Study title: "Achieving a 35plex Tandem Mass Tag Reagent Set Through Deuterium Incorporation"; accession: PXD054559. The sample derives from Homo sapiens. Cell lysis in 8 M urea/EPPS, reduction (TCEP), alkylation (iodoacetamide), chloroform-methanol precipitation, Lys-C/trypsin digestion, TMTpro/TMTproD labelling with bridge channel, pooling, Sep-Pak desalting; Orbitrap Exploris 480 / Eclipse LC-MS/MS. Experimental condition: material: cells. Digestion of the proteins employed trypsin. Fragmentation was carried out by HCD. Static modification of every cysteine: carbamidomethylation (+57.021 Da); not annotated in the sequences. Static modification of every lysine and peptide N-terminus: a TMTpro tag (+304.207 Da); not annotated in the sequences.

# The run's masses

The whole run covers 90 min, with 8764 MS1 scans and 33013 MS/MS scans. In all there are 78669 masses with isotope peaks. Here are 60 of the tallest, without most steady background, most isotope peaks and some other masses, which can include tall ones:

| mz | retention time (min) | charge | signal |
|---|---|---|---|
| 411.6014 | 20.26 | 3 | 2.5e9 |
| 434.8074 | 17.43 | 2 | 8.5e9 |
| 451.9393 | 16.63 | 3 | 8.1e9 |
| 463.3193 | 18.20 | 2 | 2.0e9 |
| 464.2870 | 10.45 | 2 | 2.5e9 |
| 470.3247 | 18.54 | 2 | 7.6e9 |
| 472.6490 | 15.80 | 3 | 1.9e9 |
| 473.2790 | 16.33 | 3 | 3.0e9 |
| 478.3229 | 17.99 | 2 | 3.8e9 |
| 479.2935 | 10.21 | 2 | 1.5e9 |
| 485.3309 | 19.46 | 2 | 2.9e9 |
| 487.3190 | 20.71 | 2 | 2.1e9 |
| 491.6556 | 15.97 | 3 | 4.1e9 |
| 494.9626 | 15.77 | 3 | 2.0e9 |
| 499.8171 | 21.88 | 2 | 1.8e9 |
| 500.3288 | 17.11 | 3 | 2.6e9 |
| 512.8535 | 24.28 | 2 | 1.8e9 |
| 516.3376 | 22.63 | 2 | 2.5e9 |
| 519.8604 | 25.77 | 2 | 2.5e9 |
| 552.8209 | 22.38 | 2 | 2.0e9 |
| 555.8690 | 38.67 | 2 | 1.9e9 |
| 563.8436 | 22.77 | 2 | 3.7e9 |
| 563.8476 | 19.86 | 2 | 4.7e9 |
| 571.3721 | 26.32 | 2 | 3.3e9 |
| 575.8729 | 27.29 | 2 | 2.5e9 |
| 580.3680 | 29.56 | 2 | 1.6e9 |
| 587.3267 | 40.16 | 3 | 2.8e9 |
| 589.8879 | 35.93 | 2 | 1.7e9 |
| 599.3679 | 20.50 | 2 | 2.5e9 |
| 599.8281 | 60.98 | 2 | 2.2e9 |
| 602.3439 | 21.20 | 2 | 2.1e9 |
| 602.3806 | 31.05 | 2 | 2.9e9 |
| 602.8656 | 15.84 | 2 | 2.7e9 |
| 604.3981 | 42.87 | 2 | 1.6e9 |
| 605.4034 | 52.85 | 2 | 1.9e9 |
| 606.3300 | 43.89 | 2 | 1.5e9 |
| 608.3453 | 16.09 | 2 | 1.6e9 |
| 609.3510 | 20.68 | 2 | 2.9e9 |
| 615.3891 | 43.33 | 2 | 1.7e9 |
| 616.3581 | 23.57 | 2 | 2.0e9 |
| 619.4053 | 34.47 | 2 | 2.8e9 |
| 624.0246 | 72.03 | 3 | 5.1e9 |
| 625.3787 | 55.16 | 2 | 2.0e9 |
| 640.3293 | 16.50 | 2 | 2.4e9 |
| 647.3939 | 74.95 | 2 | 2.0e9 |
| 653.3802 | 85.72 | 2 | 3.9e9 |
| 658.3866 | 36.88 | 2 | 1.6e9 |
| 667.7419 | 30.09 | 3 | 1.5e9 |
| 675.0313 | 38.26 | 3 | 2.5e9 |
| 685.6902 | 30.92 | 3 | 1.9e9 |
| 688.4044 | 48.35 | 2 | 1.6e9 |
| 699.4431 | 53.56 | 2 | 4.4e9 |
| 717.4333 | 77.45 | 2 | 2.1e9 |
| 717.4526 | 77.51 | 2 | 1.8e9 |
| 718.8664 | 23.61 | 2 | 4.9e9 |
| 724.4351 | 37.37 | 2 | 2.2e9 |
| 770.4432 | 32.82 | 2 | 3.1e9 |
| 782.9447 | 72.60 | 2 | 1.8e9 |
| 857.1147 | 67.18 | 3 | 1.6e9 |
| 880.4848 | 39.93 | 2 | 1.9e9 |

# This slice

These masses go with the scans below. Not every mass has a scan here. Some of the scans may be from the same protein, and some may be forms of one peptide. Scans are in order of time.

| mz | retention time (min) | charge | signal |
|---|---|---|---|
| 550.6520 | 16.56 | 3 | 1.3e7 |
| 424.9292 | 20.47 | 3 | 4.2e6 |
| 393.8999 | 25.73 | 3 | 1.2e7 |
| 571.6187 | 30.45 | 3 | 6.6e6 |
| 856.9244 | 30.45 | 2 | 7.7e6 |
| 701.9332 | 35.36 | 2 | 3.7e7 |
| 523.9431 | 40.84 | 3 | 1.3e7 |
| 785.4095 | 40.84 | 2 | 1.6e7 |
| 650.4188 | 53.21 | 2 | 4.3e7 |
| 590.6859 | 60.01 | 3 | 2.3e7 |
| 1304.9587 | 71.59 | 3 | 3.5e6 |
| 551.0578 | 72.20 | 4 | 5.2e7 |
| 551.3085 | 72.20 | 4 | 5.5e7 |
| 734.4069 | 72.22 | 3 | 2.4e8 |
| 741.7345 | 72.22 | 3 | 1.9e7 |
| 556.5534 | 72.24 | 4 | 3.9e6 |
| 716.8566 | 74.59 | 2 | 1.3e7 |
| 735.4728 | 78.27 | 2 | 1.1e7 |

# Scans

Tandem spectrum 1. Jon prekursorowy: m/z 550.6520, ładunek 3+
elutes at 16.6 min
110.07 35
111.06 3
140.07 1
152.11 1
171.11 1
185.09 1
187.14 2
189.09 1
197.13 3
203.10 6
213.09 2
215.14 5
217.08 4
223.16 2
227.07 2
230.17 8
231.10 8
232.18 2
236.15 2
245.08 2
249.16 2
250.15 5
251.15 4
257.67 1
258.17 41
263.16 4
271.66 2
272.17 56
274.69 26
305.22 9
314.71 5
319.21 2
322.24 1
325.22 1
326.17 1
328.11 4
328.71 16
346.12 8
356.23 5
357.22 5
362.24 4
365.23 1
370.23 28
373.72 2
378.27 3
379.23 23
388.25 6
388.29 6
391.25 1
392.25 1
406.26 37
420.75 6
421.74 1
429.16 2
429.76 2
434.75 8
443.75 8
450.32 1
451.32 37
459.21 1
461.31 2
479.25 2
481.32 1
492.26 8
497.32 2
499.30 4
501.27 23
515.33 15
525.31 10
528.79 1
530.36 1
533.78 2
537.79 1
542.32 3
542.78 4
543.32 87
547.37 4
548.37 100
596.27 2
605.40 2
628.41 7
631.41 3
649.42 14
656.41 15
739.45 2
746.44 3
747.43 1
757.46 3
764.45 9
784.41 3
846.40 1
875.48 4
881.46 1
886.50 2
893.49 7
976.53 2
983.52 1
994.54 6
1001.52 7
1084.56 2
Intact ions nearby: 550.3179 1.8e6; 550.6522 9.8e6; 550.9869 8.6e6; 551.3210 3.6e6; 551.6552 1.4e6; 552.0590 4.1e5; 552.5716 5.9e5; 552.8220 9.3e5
Fragment annotation: 451.32 (y1), 548.37 (y2), 274.69 (y2^2+), 649.42 (y3), 325.22 (y3^2+), 764.45 (y4), 893.49 (y5), 994.54 (y6), 406.26 (b1), 543.32 (b2), 272.17 (b2^2+), 656.41 (b3), 328.71 (b3^2+), 757.46 (b4), 379.23 (b4^2+), 886.50 (b5), 443.75 (b5^2+), 1001.52 (b6), 501.27 (b6^2+), 530.36 (y2-H2O), 631.41 (y3-H2O), 746.44 (y4-H2O), 373.72 (y4-H2O^2+), 875.48 (y5-H2O), 976.53 (y6-H2O), 525.31 (b2-H2O), 263.16 (b2-H2O^2+), 739.45 (b4-H2O), 370.23 (b4-H2O^2+), 434.75 (b5-H2O^2+), 983.52 (b6-H2O), 492.26 (b6-H2O^2+), 1084.56 (b7-H2O), 542.78 (b7-H2O^2+), 378.27 (a1), 515.33 (a2), 628.41 (a3), 187.14 (int. LT-CO), 189.09 (int. DT-CO), 197.13 (int. LT-H2O), 203.10 (int. TE-CO), 213.09 (int. TE-H2O), 215.14 (int. LT), 217.08 (int. DT), 223.16 (int. HL-CO), 227.07 (int. ED-H2O), 231.10 (int. TE), 245.08 (int. ED), 251.15 (int. HL), 328.11 (int. TED-H2O), 346.12 (int. TED), 459.21 (int. LTED), 110.07 (immonium H), 305.22 (intact tag)
Candidate: THLTEDTPK, probability 99%

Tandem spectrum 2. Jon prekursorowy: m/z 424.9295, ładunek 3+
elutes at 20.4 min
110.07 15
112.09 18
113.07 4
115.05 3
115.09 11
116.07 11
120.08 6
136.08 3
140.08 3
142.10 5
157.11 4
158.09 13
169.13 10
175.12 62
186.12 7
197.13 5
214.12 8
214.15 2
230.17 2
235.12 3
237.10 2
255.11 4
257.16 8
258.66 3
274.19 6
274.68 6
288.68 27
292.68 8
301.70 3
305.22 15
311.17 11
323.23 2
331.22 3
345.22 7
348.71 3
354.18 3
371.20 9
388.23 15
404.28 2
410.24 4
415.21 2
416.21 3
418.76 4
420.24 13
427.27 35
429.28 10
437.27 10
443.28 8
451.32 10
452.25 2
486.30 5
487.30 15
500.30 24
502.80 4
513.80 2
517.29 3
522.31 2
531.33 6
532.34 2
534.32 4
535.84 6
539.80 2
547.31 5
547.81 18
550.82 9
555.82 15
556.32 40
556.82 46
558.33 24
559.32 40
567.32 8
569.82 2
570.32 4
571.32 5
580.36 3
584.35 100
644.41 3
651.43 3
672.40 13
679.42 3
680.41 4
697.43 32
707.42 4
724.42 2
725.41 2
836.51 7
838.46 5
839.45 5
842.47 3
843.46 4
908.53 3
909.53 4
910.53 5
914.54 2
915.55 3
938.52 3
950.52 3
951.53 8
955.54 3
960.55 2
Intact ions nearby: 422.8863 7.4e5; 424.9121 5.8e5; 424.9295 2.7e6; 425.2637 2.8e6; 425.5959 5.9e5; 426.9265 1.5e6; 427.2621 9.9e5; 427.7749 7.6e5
Fragment annotation: 175.12 (y1), 274.19 (y2), 388.23 (y3), 487.30 (y4), 584.35 (y5), 292.68 (y5^2+), 697.43 (y6), 427.27 (y7^2+), 420.24 (b1), 288.68 (b2^2+), 345.22 (b3^2+), 443.28 (b5^2+), 500.30 (b6^2+), 157.11 (y1-H2O), 158.09 (y1-NH3), 257.16 (y2-NH3), 371.20 (y3-NH3), 567.32 (y5-NH3), 680.41 (y6-NH3), 836.51 (y7-NH3), 418.76 (y7-NH3^2+), 558.33 (b2-H2O), 672.40 (b3-NH3), 169.13 (int. PV-CO), 186.12 (int. VN-CO), 197.13 (int. PV), 214.12 (int. VN), 311.17 (int. PVN), 410.24 (int. PVNV), 112.09 (immonium R-NH3), 305.22 (intact tag)
Candidate: DRLPVNVR, probability 99%

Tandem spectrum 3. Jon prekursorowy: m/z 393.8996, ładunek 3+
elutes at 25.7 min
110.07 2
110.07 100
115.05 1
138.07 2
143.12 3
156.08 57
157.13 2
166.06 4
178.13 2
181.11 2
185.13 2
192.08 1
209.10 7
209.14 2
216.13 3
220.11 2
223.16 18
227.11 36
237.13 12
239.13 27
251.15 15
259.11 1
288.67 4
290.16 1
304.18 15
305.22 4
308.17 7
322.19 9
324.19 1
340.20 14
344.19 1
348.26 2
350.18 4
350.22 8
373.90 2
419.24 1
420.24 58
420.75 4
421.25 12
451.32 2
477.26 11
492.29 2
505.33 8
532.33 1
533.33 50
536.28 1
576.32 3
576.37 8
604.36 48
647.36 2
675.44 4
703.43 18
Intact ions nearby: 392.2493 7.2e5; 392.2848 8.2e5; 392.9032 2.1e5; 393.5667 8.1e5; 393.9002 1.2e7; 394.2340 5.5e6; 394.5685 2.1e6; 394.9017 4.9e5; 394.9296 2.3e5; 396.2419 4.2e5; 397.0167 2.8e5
Fragment annotation: 156.08 (y1), 227.11 (y2), 340.20 (y3), 477.26 (y4), 239.13 (y4^2+), 576.32 (y5), 288.67 (y5^2+), 647.36 (y6), 324.19 (y6^2+), 420.24 (b1), 533.33 (b2), 604.36 (b3), 703.43 (b4), 420.75 (b5^2+), 138.07 (y1-H2O), 209.10 (y2-H2O), 322.19 (y3-H2O), 505.33 (a2), 576.37 (a3), 675.44 (a4), 157.13 (int. LA-CO), 185.13 (int. LA), 209.14 (int. VH-CO), 223.16 (int. HI-CO), 237.13 (int. VH), 251.15 (int. HI), 308.17 (int. AVH), 350.22 (int. VHI), 421.25 (int. LAVH), 110.07 (immonium H), 305.22 (intact tag)
Candidate: DLAVHIAH, probability 99%

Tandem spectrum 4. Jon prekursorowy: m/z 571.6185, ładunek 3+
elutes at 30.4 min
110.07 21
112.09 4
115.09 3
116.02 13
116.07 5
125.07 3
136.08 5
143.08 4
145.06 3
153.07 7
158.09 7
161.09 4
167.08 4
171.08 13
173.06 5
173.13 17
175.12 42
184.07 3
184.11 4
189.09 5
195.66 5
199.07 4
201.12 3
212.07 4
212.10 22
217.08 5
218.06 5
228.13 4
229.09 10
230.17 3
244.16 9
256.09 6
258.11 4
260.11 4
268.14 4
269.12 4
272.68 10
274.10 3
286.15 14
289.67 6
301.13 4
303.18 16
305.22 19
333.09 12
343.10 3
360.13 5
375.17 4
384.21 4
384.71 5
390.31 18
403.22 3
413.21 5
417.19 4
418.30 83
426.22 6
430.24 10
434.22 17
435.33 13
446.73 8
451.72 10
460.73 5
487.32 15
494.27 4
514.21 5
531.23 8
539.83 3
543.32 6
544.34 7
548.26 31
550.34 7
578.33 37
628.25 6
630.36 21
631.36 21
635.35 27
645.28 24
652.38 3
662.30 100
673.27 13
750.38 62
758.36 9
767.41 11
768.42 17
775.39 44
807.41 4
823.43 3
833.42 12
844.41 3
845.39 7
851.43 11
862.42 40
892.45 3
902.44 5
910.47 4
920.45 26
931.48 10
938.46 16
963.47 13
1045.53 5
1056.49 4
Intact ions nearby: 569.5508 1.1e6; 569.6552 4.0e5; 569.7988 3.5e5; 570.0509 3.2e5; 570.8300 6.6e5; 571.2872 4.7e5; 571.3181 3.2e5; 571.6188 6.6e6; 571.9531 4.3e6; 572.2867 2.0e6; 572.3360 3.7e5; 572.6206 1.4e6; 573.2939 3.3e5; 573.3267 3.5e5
Fragment annotation: 175.12 (y1), 303.18 (y2), 434.22 (y3), 548.26 (y4), 662.30 (y5), 775.39 (y6), 862.42 (y7), 963.47 (y8), 418.30 (b1), 578.33 (b2), 635.35 (b3), 750.38 (b4), 851.43 (b5), 938.46 (b6), 158.09 (y1-NH3), 286.15 (y2-NH3), 531.23 (y4-NH3), 645.28 (y5-NH3), 758.36 (y6-NH3), 844.41 (y7-H2O), 845.39 (y7-NH3), 833.42 (b5-H2O), 920.45 (b6-H2O), 390.31 (a1), 550.34 (a2), 823.43 (a5), 910.47 (a6), 145.06 (int. GD-CO), 161.09 (int. TS-CO), 171.08 (int. TS-H2O), 173.06 (int. GD), 173.13 (int. SL-CO), 189.09 (int. TS), 199.07 (int. DT-H2O), 201.12 (int. SL), 217.08 (int. DT), 218.06 (int. CG), 228.13 (int. LN), 229.09 (int. NN), 256.09 (int. GDT-H2O), 260.11 (int. MQ), 274.10 (int. GDT), 333.09 (int. CGD), 360.13 (int. NNM), 112.09 (immonium R-NH3), 305.22 (intact tag)
Candidate: LCGDTSLNNMQR, probability 99%

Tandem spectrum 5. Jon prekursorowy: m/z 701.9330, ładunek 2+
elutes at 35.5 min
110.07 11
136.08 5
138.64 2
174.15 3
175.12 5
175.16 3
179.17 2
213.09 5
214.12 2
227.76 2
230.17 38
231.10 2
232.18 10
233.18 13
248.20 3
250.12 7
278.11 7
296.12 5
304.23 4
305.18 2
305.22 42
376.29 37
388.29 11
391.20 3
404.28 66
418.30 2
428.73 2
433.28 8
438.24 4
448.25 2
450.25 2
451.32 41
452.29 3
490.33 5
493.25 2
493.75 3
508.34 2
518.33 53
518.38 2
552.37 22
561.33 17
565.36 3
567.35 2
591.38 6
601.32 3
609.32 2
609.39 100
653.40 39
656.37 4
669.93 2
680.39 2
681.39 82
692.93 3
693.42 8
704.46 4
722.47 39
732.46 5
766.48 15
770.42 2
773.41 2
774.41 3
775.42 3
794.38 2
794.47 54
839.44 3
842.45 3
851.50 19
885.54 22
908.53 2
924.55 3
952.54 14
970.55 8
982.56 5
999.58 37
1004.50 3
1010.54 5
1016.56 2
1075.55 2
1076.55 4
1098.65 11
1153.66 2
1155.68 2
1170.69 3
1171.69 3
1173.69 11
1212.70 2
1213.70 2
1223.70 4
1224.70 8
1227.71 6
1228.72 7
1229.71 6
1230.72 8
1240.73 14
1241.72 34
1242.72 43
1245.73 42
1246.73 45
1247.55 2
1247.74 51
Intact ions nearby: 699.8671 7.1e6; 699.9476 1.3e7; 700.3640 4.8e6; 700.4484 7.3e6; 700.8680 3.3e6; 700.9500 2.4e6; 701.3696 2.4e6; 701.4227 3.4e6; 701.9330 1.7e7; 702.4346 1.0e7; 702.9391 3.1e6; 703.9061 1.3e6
Fragment annotation: 451.32 (y1), 552.37 (y2), 609.39 (y3), 722.47 (y4), 885.54 (y5), 999.58 (y6), 404.28 (b1), 518.33 (b2), 681.39 (b3), 794.47 (b4), 851.50 (b5), 952.54 (b6), 591.38 (y3-H2O), 704.46 (y4-H2O), 982.56 (y6-NH3), 376.29 (a1), 490.33 (a2), 653.40 (a3), 766.48 (a4), 924.55 (a6), 692.93 (precursor-H2O^2+), 693.42 (precursor-NH3^2+), 250.12 (int. NY-CO), 278.11 (int. NY), 391.20 (int. NYI), 136.08 (immonium Y), 305.22 (intact tag)
Candidate: VNYIGTK, probability 99%

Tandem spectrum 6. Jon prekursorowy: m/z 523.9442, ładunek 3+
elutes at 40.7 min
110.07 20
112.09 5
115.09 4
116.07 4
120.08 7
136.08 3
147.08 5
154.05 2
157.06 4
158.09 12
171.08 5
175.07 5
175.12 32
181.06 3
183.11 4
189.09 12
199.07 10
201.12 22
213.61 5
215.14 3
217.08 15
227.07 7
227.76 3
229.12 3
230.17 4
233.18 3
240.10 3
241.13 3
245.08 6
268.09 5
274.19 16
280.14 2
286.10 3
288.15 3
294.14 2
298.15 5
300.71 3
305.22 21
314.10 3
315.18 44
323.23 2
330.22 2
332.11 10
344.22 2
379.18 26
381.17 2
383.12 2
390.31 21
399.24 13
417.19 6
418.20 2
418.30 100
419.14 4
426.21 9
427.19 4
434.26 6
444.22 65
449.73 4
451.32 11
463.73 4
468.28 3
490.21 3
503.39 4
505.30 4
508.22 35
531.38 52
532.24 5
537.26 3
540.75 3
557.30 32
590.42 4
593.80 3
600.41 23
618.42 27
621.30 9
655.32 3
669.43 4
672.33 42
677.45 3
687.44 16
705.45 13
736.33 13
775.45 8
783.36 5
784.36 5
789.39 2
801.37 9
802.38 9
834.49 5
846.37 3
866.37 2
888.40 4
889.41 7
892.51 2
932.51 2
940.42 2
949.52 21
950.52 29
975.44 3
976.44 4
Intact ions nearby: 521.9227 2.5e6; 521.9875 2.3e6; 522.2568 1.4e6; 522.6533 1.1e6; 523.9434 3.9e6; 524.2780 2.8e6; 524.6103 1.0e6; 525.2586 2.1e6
Fragment annotation: 175.12 (y1), 379.18 (y3), 508.22 (y4), 621.30 (y5), 736.33 (y6), 418.30 (b1), 531.38 (b2), 618.42 (b3), 705.45 (b4), 834.49 (b5), 949.52 (b6), 158.09 (y1-NH3), 315.18 (y3-CH4SO), 444.22 (y4-CH4SO), 490.21 (y4-H2O), 557.30 (y5-CH4SO), 672.33 (y6-CH4SO), 801.37 (y7-CH4SO), 888.40 (y8-CH4SO), 975.44 (y9-CH4SO), 600.41 (b3-H2O), 687.44 (b4-H2O), 390.31 (a1), 503.39 (a2), 590.42 (a3), 677.45 (a4), 288.15 (int. LSS), 314.10 (int. SED-H2O), 332.11 (int. SED), 419.14 (int. SSED), 112.09 (immonium R-NH3), 305.22 (intact tag)
Candidate: LLSSEDIEGM[+15.9949]R, probability 99%

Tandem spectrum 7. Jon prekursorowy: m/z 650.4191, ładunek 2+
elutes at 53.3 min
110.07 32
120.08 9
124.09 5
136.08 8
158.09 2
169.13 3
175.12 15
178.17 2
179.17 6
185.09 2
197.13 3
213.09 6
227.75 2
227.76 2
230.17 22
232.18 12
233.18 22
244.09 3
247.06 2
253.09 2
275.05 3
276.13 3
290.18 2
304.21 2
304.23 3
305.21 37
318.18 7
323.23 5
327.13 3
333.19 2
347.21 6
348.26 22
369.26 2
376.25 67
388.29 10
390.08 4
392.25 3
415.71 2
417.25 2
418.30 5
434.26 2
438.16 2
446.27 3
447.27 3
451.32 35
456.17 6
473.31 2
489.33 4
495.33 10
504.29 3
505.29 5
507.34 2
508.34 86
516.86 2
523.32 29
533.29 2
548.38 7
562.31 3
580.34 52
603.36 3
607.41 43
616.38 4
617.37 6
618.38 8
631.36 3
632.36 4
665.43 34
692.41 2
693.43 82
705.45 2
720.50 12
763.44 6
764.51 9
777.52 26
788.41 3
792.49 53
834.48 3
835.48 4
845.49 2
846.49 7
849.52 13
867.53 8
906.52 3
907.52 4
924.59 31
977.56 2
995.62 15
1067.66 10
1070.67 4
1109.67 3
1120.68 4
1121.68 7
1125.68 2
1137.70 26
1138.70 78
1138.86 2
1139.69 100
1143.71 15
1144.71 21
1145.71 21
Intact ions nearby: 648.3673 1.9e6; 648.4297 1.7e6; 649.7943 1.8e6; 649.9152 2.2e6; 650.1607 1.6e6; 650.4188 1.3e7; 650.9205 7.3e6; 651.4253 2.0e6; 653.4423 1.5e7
Fragment annotation: 451.32 (y1), 508.34 (y2), 607.41 (y3), 720.50 (y4), 777.52 (y5), 924.59 (y6), 376.25 (b1), 523.32 (b2), 580.34 (b3), 693.43 (b4), 792.49 (b5), 849.52 (b6), 348.26 (a1), 495.33 (a2), 665.43 (a4), 318.18 (int. FGL), 120.08 (immonium F), 305.21 (intact tag)
Candidate: AFGLVGK, probability 99%

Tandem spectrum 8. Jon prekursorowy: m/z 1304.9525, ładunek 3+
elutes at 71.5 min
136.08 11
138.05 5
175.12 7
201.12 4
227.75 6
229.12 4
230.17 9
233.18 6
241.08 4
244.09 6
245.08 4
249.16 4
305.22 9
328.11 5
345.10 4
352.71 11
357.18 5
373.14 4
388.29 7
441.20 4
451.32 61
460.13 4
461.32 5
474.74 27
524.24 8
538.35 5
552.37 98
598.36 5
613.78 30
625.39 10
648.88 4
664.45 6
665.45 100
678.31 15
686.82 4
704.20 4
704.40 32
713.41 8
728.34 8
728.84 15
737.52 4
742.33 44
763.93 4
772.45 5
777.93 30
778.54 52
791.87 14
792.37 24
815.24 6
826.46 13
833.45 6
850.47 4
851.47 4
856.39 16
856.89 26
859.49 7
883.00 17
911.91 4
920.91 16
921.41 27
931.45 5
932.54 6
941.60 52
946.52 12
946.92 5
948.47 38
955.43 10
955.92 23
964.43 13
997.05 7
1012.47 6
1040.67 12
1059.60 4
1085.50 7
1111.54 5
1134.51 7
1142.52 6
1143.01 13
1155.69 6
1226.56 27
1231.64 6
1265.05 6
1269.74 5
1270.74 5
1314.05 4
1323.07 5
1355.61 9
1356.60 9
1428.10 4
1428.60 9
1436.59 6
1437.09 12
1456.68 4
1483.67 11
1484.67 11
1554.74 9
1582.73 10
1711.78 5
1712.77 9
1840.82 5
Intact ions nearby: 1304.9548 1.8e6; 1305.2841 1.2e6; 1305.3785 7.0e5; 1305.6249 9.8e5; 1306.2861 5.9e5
Fragment annotation: 451.32 (y1), 552.37 (y2), 665.45 (y3), 778.54 (y4), 941.60 (y5), 1040.67 (y6), 1155.69 (y7), 1269.74 (y8), 461.32 (b1), 704.40 (b3), 352.71 (b3^2+), 833.45 (b4), 948.47 (b5), 474.74 (b5^2+), 1111.54 (b6), 1226.56 (b7), 613.78 (b7^2+), 1355.61 (b8), 678.31 (b8^2+), 1483.67 (b9), 742.33 (b9^2+), 1582.73 (b10), 791.87 (b10^2+), 1711.78 (b11), 856.39 (b11^2+), 1840.82 (b12), 920.91 (b12^2+), 964.43 (b13^2+), 1085.50 (b15^2+), 1143.01 (b16^2+), 1265.05 (b18^2+), 1437.09 (b21^2+), 931.45 (b5-NH3), 911.91 (b12-H2O^2+), 955.43 (b13-H2O^2+), 955.92 (b13-NH3^2+), 1554.74 (a10), 201.12 (int. SL), 229.12 (int. VE), 244.09 (int. QD), 245.08 (int. DE), 345.10 (int. DDN), 357.18 (int. EQV), 373.14 (int. QDE), 460.13 (int. DDND), 136.08 (immonium Y), 305.22 (intact tag), 792.37 (b10^2+ 13C), 856.89 (b11^2+ 13C), 921.41 (b12^2+ 13C), 1270.74 (y8 13C), 1484.67 (b9 13C), 1712.77 (b11 13C)
Candidate: RQDEDYDEQVEESLQ[+0.9840]DEDDNDVYILTK, probability 70%; else RQDEDYDEQVEESLQDEDDNDVYILTK picked at isotope +1, probability 25%

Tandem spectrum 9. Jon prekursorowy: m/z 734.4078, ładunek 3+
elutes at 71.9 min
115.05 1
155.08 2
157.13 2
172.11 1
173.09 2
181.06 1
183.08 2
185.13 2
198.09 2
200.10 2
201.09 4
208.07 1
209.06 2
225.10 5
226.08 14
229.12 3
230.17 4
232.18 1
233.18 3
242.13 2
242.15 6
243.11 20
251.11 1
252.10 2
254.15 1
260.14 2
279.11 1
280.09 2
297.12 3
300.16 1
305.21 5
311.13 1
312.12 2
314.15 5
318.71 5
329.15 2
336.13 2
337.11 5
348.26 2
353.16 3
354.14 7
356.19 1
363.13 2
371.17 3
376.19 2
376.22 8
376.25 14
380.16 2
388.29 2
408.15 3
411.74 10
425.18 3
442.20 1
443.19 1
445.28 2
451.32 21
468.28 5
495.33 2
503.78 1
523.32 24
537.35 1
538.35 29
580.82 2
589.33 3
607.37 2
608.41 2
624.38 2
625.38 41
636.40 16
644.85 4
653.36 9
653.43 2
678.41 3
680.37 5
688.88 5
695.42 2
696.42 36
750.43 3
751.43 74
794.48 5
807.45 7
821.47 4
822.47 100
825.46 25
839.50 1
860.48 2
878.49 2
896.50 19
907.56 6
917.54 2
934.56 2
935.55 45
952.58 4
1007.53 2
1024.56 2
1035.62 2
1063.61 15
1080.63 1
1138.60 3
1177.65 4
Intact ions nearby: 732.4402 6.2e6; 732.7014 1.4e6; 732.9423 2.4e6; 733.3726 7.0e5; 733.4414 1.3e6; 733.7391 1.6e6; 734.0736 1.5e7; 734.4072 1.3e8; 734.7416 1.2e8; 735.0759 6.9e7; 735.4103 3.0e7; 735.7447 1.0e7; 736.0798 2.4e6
Fragment annotation: 451.32 (y1), 538.35 (y2), 625.38 (y3), 696.42 (y4), 825.46 (y5), 896.50 (y6), 1024.56 (y7), 1138.60 (y8), 376.25 (b1), 523.32 (b2), 636.40 (b3), 751.43 (b4), 822.47 (b5), 935.55 (b6), 1063.61 (b7), 1177.65 (b8), 607.37 (y3-H2O), 678.41 (y4-H2O), 807.45 (y5-H2O), 878.49 (y6-H2O), 1007.53 (y7-NH3), 503.78 (y7-H2O^2+), 917.54 (b6-H2O), 348.26 (a1), 495.33 (a2), 608.41 (a3), 794.48 (a5), 907.56 (a6), 1035.62 (a7), 157.13 (int. AL-CO), 172.11 (int. QA-CO), 173.09 (int. AE-CO), 183.08 (int. AE-H2O), 185.13 (int. AL), 200.10 (int. QA), 201.09 (int. AE), 229.12 (int. LD), 242.15 (int. LQ), 243.11 (int. QN), 300.16 (int. LDA), 311.13 (int. QAE-H2O), 314.15 (int. NQA), 329.15 (int. QAE), 356.19 (int. LQN), 371.17 (int. QNQ), 376.19 (int. FLD), 442.20 (int. QNQA), 443.19 (int. NQAE), 305.21 (intact tag)
Candidate: AFLDALQNQAEASSK, probability 99%

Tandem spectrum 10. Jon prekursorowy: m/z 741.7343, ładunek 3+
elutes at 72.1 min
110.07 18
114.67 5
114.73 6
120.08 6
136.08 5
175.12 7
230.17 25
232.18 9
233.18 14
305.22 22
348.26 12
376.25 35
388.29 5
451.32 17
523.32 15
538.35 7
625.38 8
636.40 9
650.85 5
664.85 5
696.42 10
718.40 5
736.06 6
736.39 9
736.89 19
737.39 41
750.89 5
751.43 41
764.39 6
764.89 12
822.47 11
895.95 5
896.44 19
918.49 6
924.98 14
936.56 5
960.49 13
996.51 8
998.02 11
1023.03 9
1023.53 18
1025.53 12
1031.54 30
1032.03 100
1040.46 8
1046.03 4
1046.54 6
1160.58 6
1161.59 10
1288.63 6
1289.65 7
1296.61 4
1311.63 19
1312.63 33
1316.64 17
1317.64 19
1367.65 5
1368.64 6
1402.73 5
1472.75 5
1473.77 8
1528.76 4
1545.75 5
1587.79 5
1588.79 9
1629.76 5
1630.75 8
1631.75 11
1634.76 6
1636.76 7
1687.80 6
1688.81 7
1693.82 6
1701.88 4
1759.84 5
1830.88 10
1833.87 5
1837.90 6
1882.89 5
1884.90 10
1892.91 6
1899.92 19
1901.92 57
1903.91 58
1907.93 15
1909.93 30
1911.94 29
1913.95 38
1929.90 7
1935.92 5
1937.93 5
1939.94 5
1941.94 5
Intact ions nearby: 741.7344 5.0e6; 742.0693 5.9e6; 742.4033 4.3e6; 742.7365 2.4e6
Against scan 9, the neutral mass is about 21.98 Da heavier. The peaks in common include that scan's b2, b3, b4, b5, y1, y2, y3 and y4. Shifted by that mass: scan 9's y6 to 918.49, y7 to 1046.54, y8 to 1160.58.
Fragment annotation: 451.32 (y1), 538.35 (y2), 625.38 (y3), 696.42 (y4), 918.49 (y6), 1046.54 (y7), 1160.58 (y8), 1288.63 (y9), 1472.75 (y11), 736.89 (y11^2+), 1587.79 (y12), 376.25 (b1), 523.32 (b2), 636.40 (b3), 751.43 (b4), 822.47 (b5), 348.26 (a1), 736.06 (precursor-NH3^3+), 120.08 (immonium F), 305.22 (intact tag), 736.39 (precursor-NH3^3+ 13C), 1289.65 (y9 13C), 1473.77 (y11 13C), 1588.79 (y12 13C)
Candidate: AFLDALQNQAEASSK plus a sodium ion in place of a proton (+21.982 Da), site not determined, probability 90%

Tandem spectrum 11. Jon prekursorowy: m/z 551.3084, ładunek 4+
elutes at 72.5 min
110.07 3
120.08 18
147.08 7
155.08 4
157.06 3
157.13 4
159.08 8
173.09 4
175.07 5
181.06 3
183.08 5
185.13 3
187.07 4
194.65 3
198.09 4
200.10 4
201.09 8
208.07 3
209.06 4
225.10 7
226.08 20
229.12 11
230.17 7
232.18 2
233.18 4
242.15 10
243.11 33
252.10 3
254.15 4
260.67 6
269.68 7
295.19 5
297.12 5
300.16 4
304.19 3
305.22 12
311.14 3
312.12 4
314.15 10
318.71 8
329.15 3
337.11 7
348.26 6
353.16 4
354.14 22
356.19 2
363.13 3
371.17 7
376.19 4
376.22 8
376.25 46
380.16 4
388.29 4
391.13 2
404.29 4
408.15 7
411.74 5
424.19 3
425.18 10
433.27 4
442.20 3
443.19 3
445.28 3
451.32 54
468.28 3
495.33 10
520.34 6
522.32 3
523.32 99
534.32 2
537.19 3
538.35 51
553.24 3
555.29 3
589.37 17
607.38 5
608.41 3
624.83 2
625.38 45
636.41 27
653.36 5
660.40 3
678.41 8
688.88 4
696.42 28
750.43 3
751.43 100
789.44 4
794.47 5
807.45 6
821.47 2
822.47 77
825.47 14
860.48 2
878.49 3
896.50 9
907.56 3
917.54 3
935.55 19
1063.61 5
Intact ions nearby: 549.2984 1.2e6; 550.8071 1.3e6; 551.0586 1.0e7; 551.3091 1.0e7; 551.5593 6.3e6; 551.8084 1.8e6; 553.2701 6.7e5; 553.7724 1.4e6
Fragment annotation: 451.32 (y1), 538.35 (y2), 269.68 (y2^2+), 625.38 (y3), 696.42 (y4), 825.47 (y5), 896.50 (y6), 376.25 (b1), 523.32 (b2), 636.41 (b3), 751.43 (b4), 822.47 (b5), 935.55 (b6), 1063.61 (b7), 520.34 (y2-H2O), 260.67 (y2-H2O^2+), 607.38 (y3-H2O), 304.19 (y3-H2O^2+), 678.41 (y4-H2O), 807.45 (y5-H2O), 878.49 (y6-H2O), 624.83 (y9-H2O^2+), 917.54 (b6-H2O), 348.26 (a1), 495.33 (a2), 608.41 (a3), 794.47 (a5), 907.56 (a6), 147.08 (int. SS-CO), 157.06 (int. SS-H2O), 157.13 (int. AL-CO), 159.08 (int. AS), 173.09 (int. AE-CO), 175.07 (int. SS), 183.08 (int. AE-H2O), 185.13 (int. AL), 187.07 (int. DA), 200.10 (int. QA), 201.09 (int. AE), 229.12 (int. LD), 242.15 (int. LQ), 243.11 (int. QN), 300.16 (int. LDA), 311.14 (int. QAE-H2O), 314.15 (int. NQA), 329.15 (int. QAE), 356.19 (int. LQN), 371.17 (int. QNQ), 376.19 (int. FLD), 442.20 (int. QNQA), 443.19 (int. NQAE), 120.08 (immonium F), 305.22 (intact tag)
Candidate: AFLDALQNQAEASSK picked at isotope +1, probability 99%

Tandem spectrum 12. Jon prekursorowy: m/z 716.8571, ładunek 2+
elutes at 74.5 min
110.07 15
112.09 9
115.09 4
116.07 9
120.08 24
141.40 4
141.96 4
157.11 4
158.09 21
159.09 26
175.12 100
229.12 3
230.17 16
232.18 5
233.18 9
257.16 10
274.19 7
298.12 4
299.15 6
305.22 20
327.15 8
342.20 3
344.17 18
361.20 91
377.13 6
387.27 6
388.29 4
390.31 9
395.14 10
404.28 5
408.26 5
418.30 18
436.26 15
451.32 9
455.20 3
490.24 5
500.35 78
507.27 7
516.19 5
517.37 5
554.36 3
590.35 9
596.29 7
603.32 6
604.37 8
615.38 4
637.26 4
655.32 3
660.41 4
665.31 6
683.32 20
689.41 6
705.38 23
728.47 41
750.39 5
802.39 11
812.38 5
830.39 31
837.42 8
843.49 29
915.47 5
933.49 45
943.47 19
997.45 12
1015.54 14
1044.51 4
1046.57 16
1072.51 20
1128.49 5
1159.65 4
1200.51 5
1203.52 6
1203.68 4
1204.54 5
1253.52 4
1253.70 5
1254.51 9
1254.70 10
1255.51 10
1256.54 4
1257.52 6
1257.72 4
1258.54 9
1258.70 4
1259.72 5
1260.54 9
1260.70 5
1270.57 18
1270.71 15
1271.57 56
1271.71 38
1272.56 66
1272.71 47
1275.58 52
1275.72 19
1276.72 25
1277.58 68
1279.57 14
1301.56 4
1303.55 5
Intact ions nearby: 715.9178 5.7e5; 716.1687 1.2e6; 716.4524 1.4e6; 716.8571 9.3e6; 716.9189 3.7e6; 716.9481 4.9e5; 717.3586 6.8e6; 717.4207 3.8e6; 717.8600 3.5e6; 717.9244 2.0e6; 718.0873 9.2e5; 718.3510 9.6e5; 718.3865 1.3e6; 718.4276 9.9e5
Fragment annotation: 175.12 (y1), 361.20 (y2), 490.24 (y3), 603.32 (y4), 750.39 (y5), 837.42 (y6), 997.45 (y7), 436.26 (b1), 596.29 (b2), 683.32 (b3), 830.39 (b4), 943.47 (b5), 1072.51 (b6), 157.11 (y1-H2O), 158.09 (y1-NH3), 344.17 (y2-NH3), 665.31 (b3-H2O), 812.38 (b4-H2O), 408.26 (a1), 655.32 (a3), 802.39 (a4), 915.47 (a5), 377.13 (int. CSF-H2O), 395.14 (int. CSF), 112.09 (immonium R-NH3), 120.08 (immonium F), 159.09 (immonium W), 305.22 (intact tag)
Candidate: MCSFLEWR, probability 99%

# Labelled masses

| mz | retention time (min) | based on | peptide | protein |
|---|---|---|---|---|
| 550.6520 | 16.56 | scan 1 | THLTEDTPK | NSDHL |
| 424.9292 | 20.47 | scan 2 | DRLPVNVR | AARSD1 |
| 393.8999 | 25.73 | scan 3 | DLAVHIAH | AARSD1 |
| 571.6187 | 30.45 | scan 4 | LCGDTSLNNMQR | IPO5 |
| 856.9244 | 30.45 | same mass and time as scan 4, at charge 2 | LCGDTSLNNMQR | IPO5 |
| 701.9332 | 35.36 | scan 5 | VNYIGTK | NSDHL |
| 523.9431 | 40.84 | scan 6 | LLSSEDIEGM[+15.9949]R | METAP1 |
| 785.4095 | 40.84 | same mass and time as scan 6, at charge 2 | LLSSEDIEGM[+15.9949]R | METAP1 |
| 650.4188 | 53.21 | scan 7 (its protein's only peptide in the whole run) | AFGLVGK | SLC38A2 (rests on one peptide) |
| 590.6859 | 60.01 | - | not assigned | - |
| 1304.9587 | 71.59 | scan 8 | RQDEDYDEQVEESLQ[+0.9840]DEDDNDVYILTK (uncertain) | IPO5 |
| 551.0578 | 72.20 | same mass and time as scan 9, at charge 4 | AFLDALQNQAEASSK | TRAP1 |
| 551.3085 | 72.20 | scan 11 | AFLDALQNQAEASSK picked at isotope +1 | TRAP1 |
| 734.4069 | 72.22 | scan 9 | AFLDALQNQAEASSK | TRAP1 |
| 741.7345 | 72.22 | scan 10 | AFLDALQNQAEASSK with a sodium ion in place of a proton (+21.982 Da) (unlocalised) | TRAP1 |
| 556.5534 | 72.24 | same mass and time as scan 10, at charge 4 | AFLDALQNQAEASSK with a sodium ion in place of a proton (+21.982 Da); the site is not settled | TRAP1 |
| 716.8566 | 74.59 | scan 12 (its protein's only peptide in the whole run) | MCSFLEWR | AP1S1 (or a close relative) (rests on one peptide) |
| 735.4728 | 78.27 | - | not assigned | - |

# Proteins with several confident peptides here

- Scans 1 and 5: 2 peptides of Sterol-4-alpha-carboxylate 3-dehydrogenase, decarboxylating (NSDHL, Q15738). These scans cover residues 16-24 and 120-126 of its 373 residues.
- Scans 2 and 3: 2 peptides of Alanyl-tRNA editing protein Aarsd1 (AARSD1, Q9BTE6). These scans cover residues 164-171 and 295-302 of its 412 residues.
- Scans 4 and 8: 2 peptides of Importin-5 (IPO5, O00410). These scans cover residues 265-276 and 815-841 of its 1097 residues.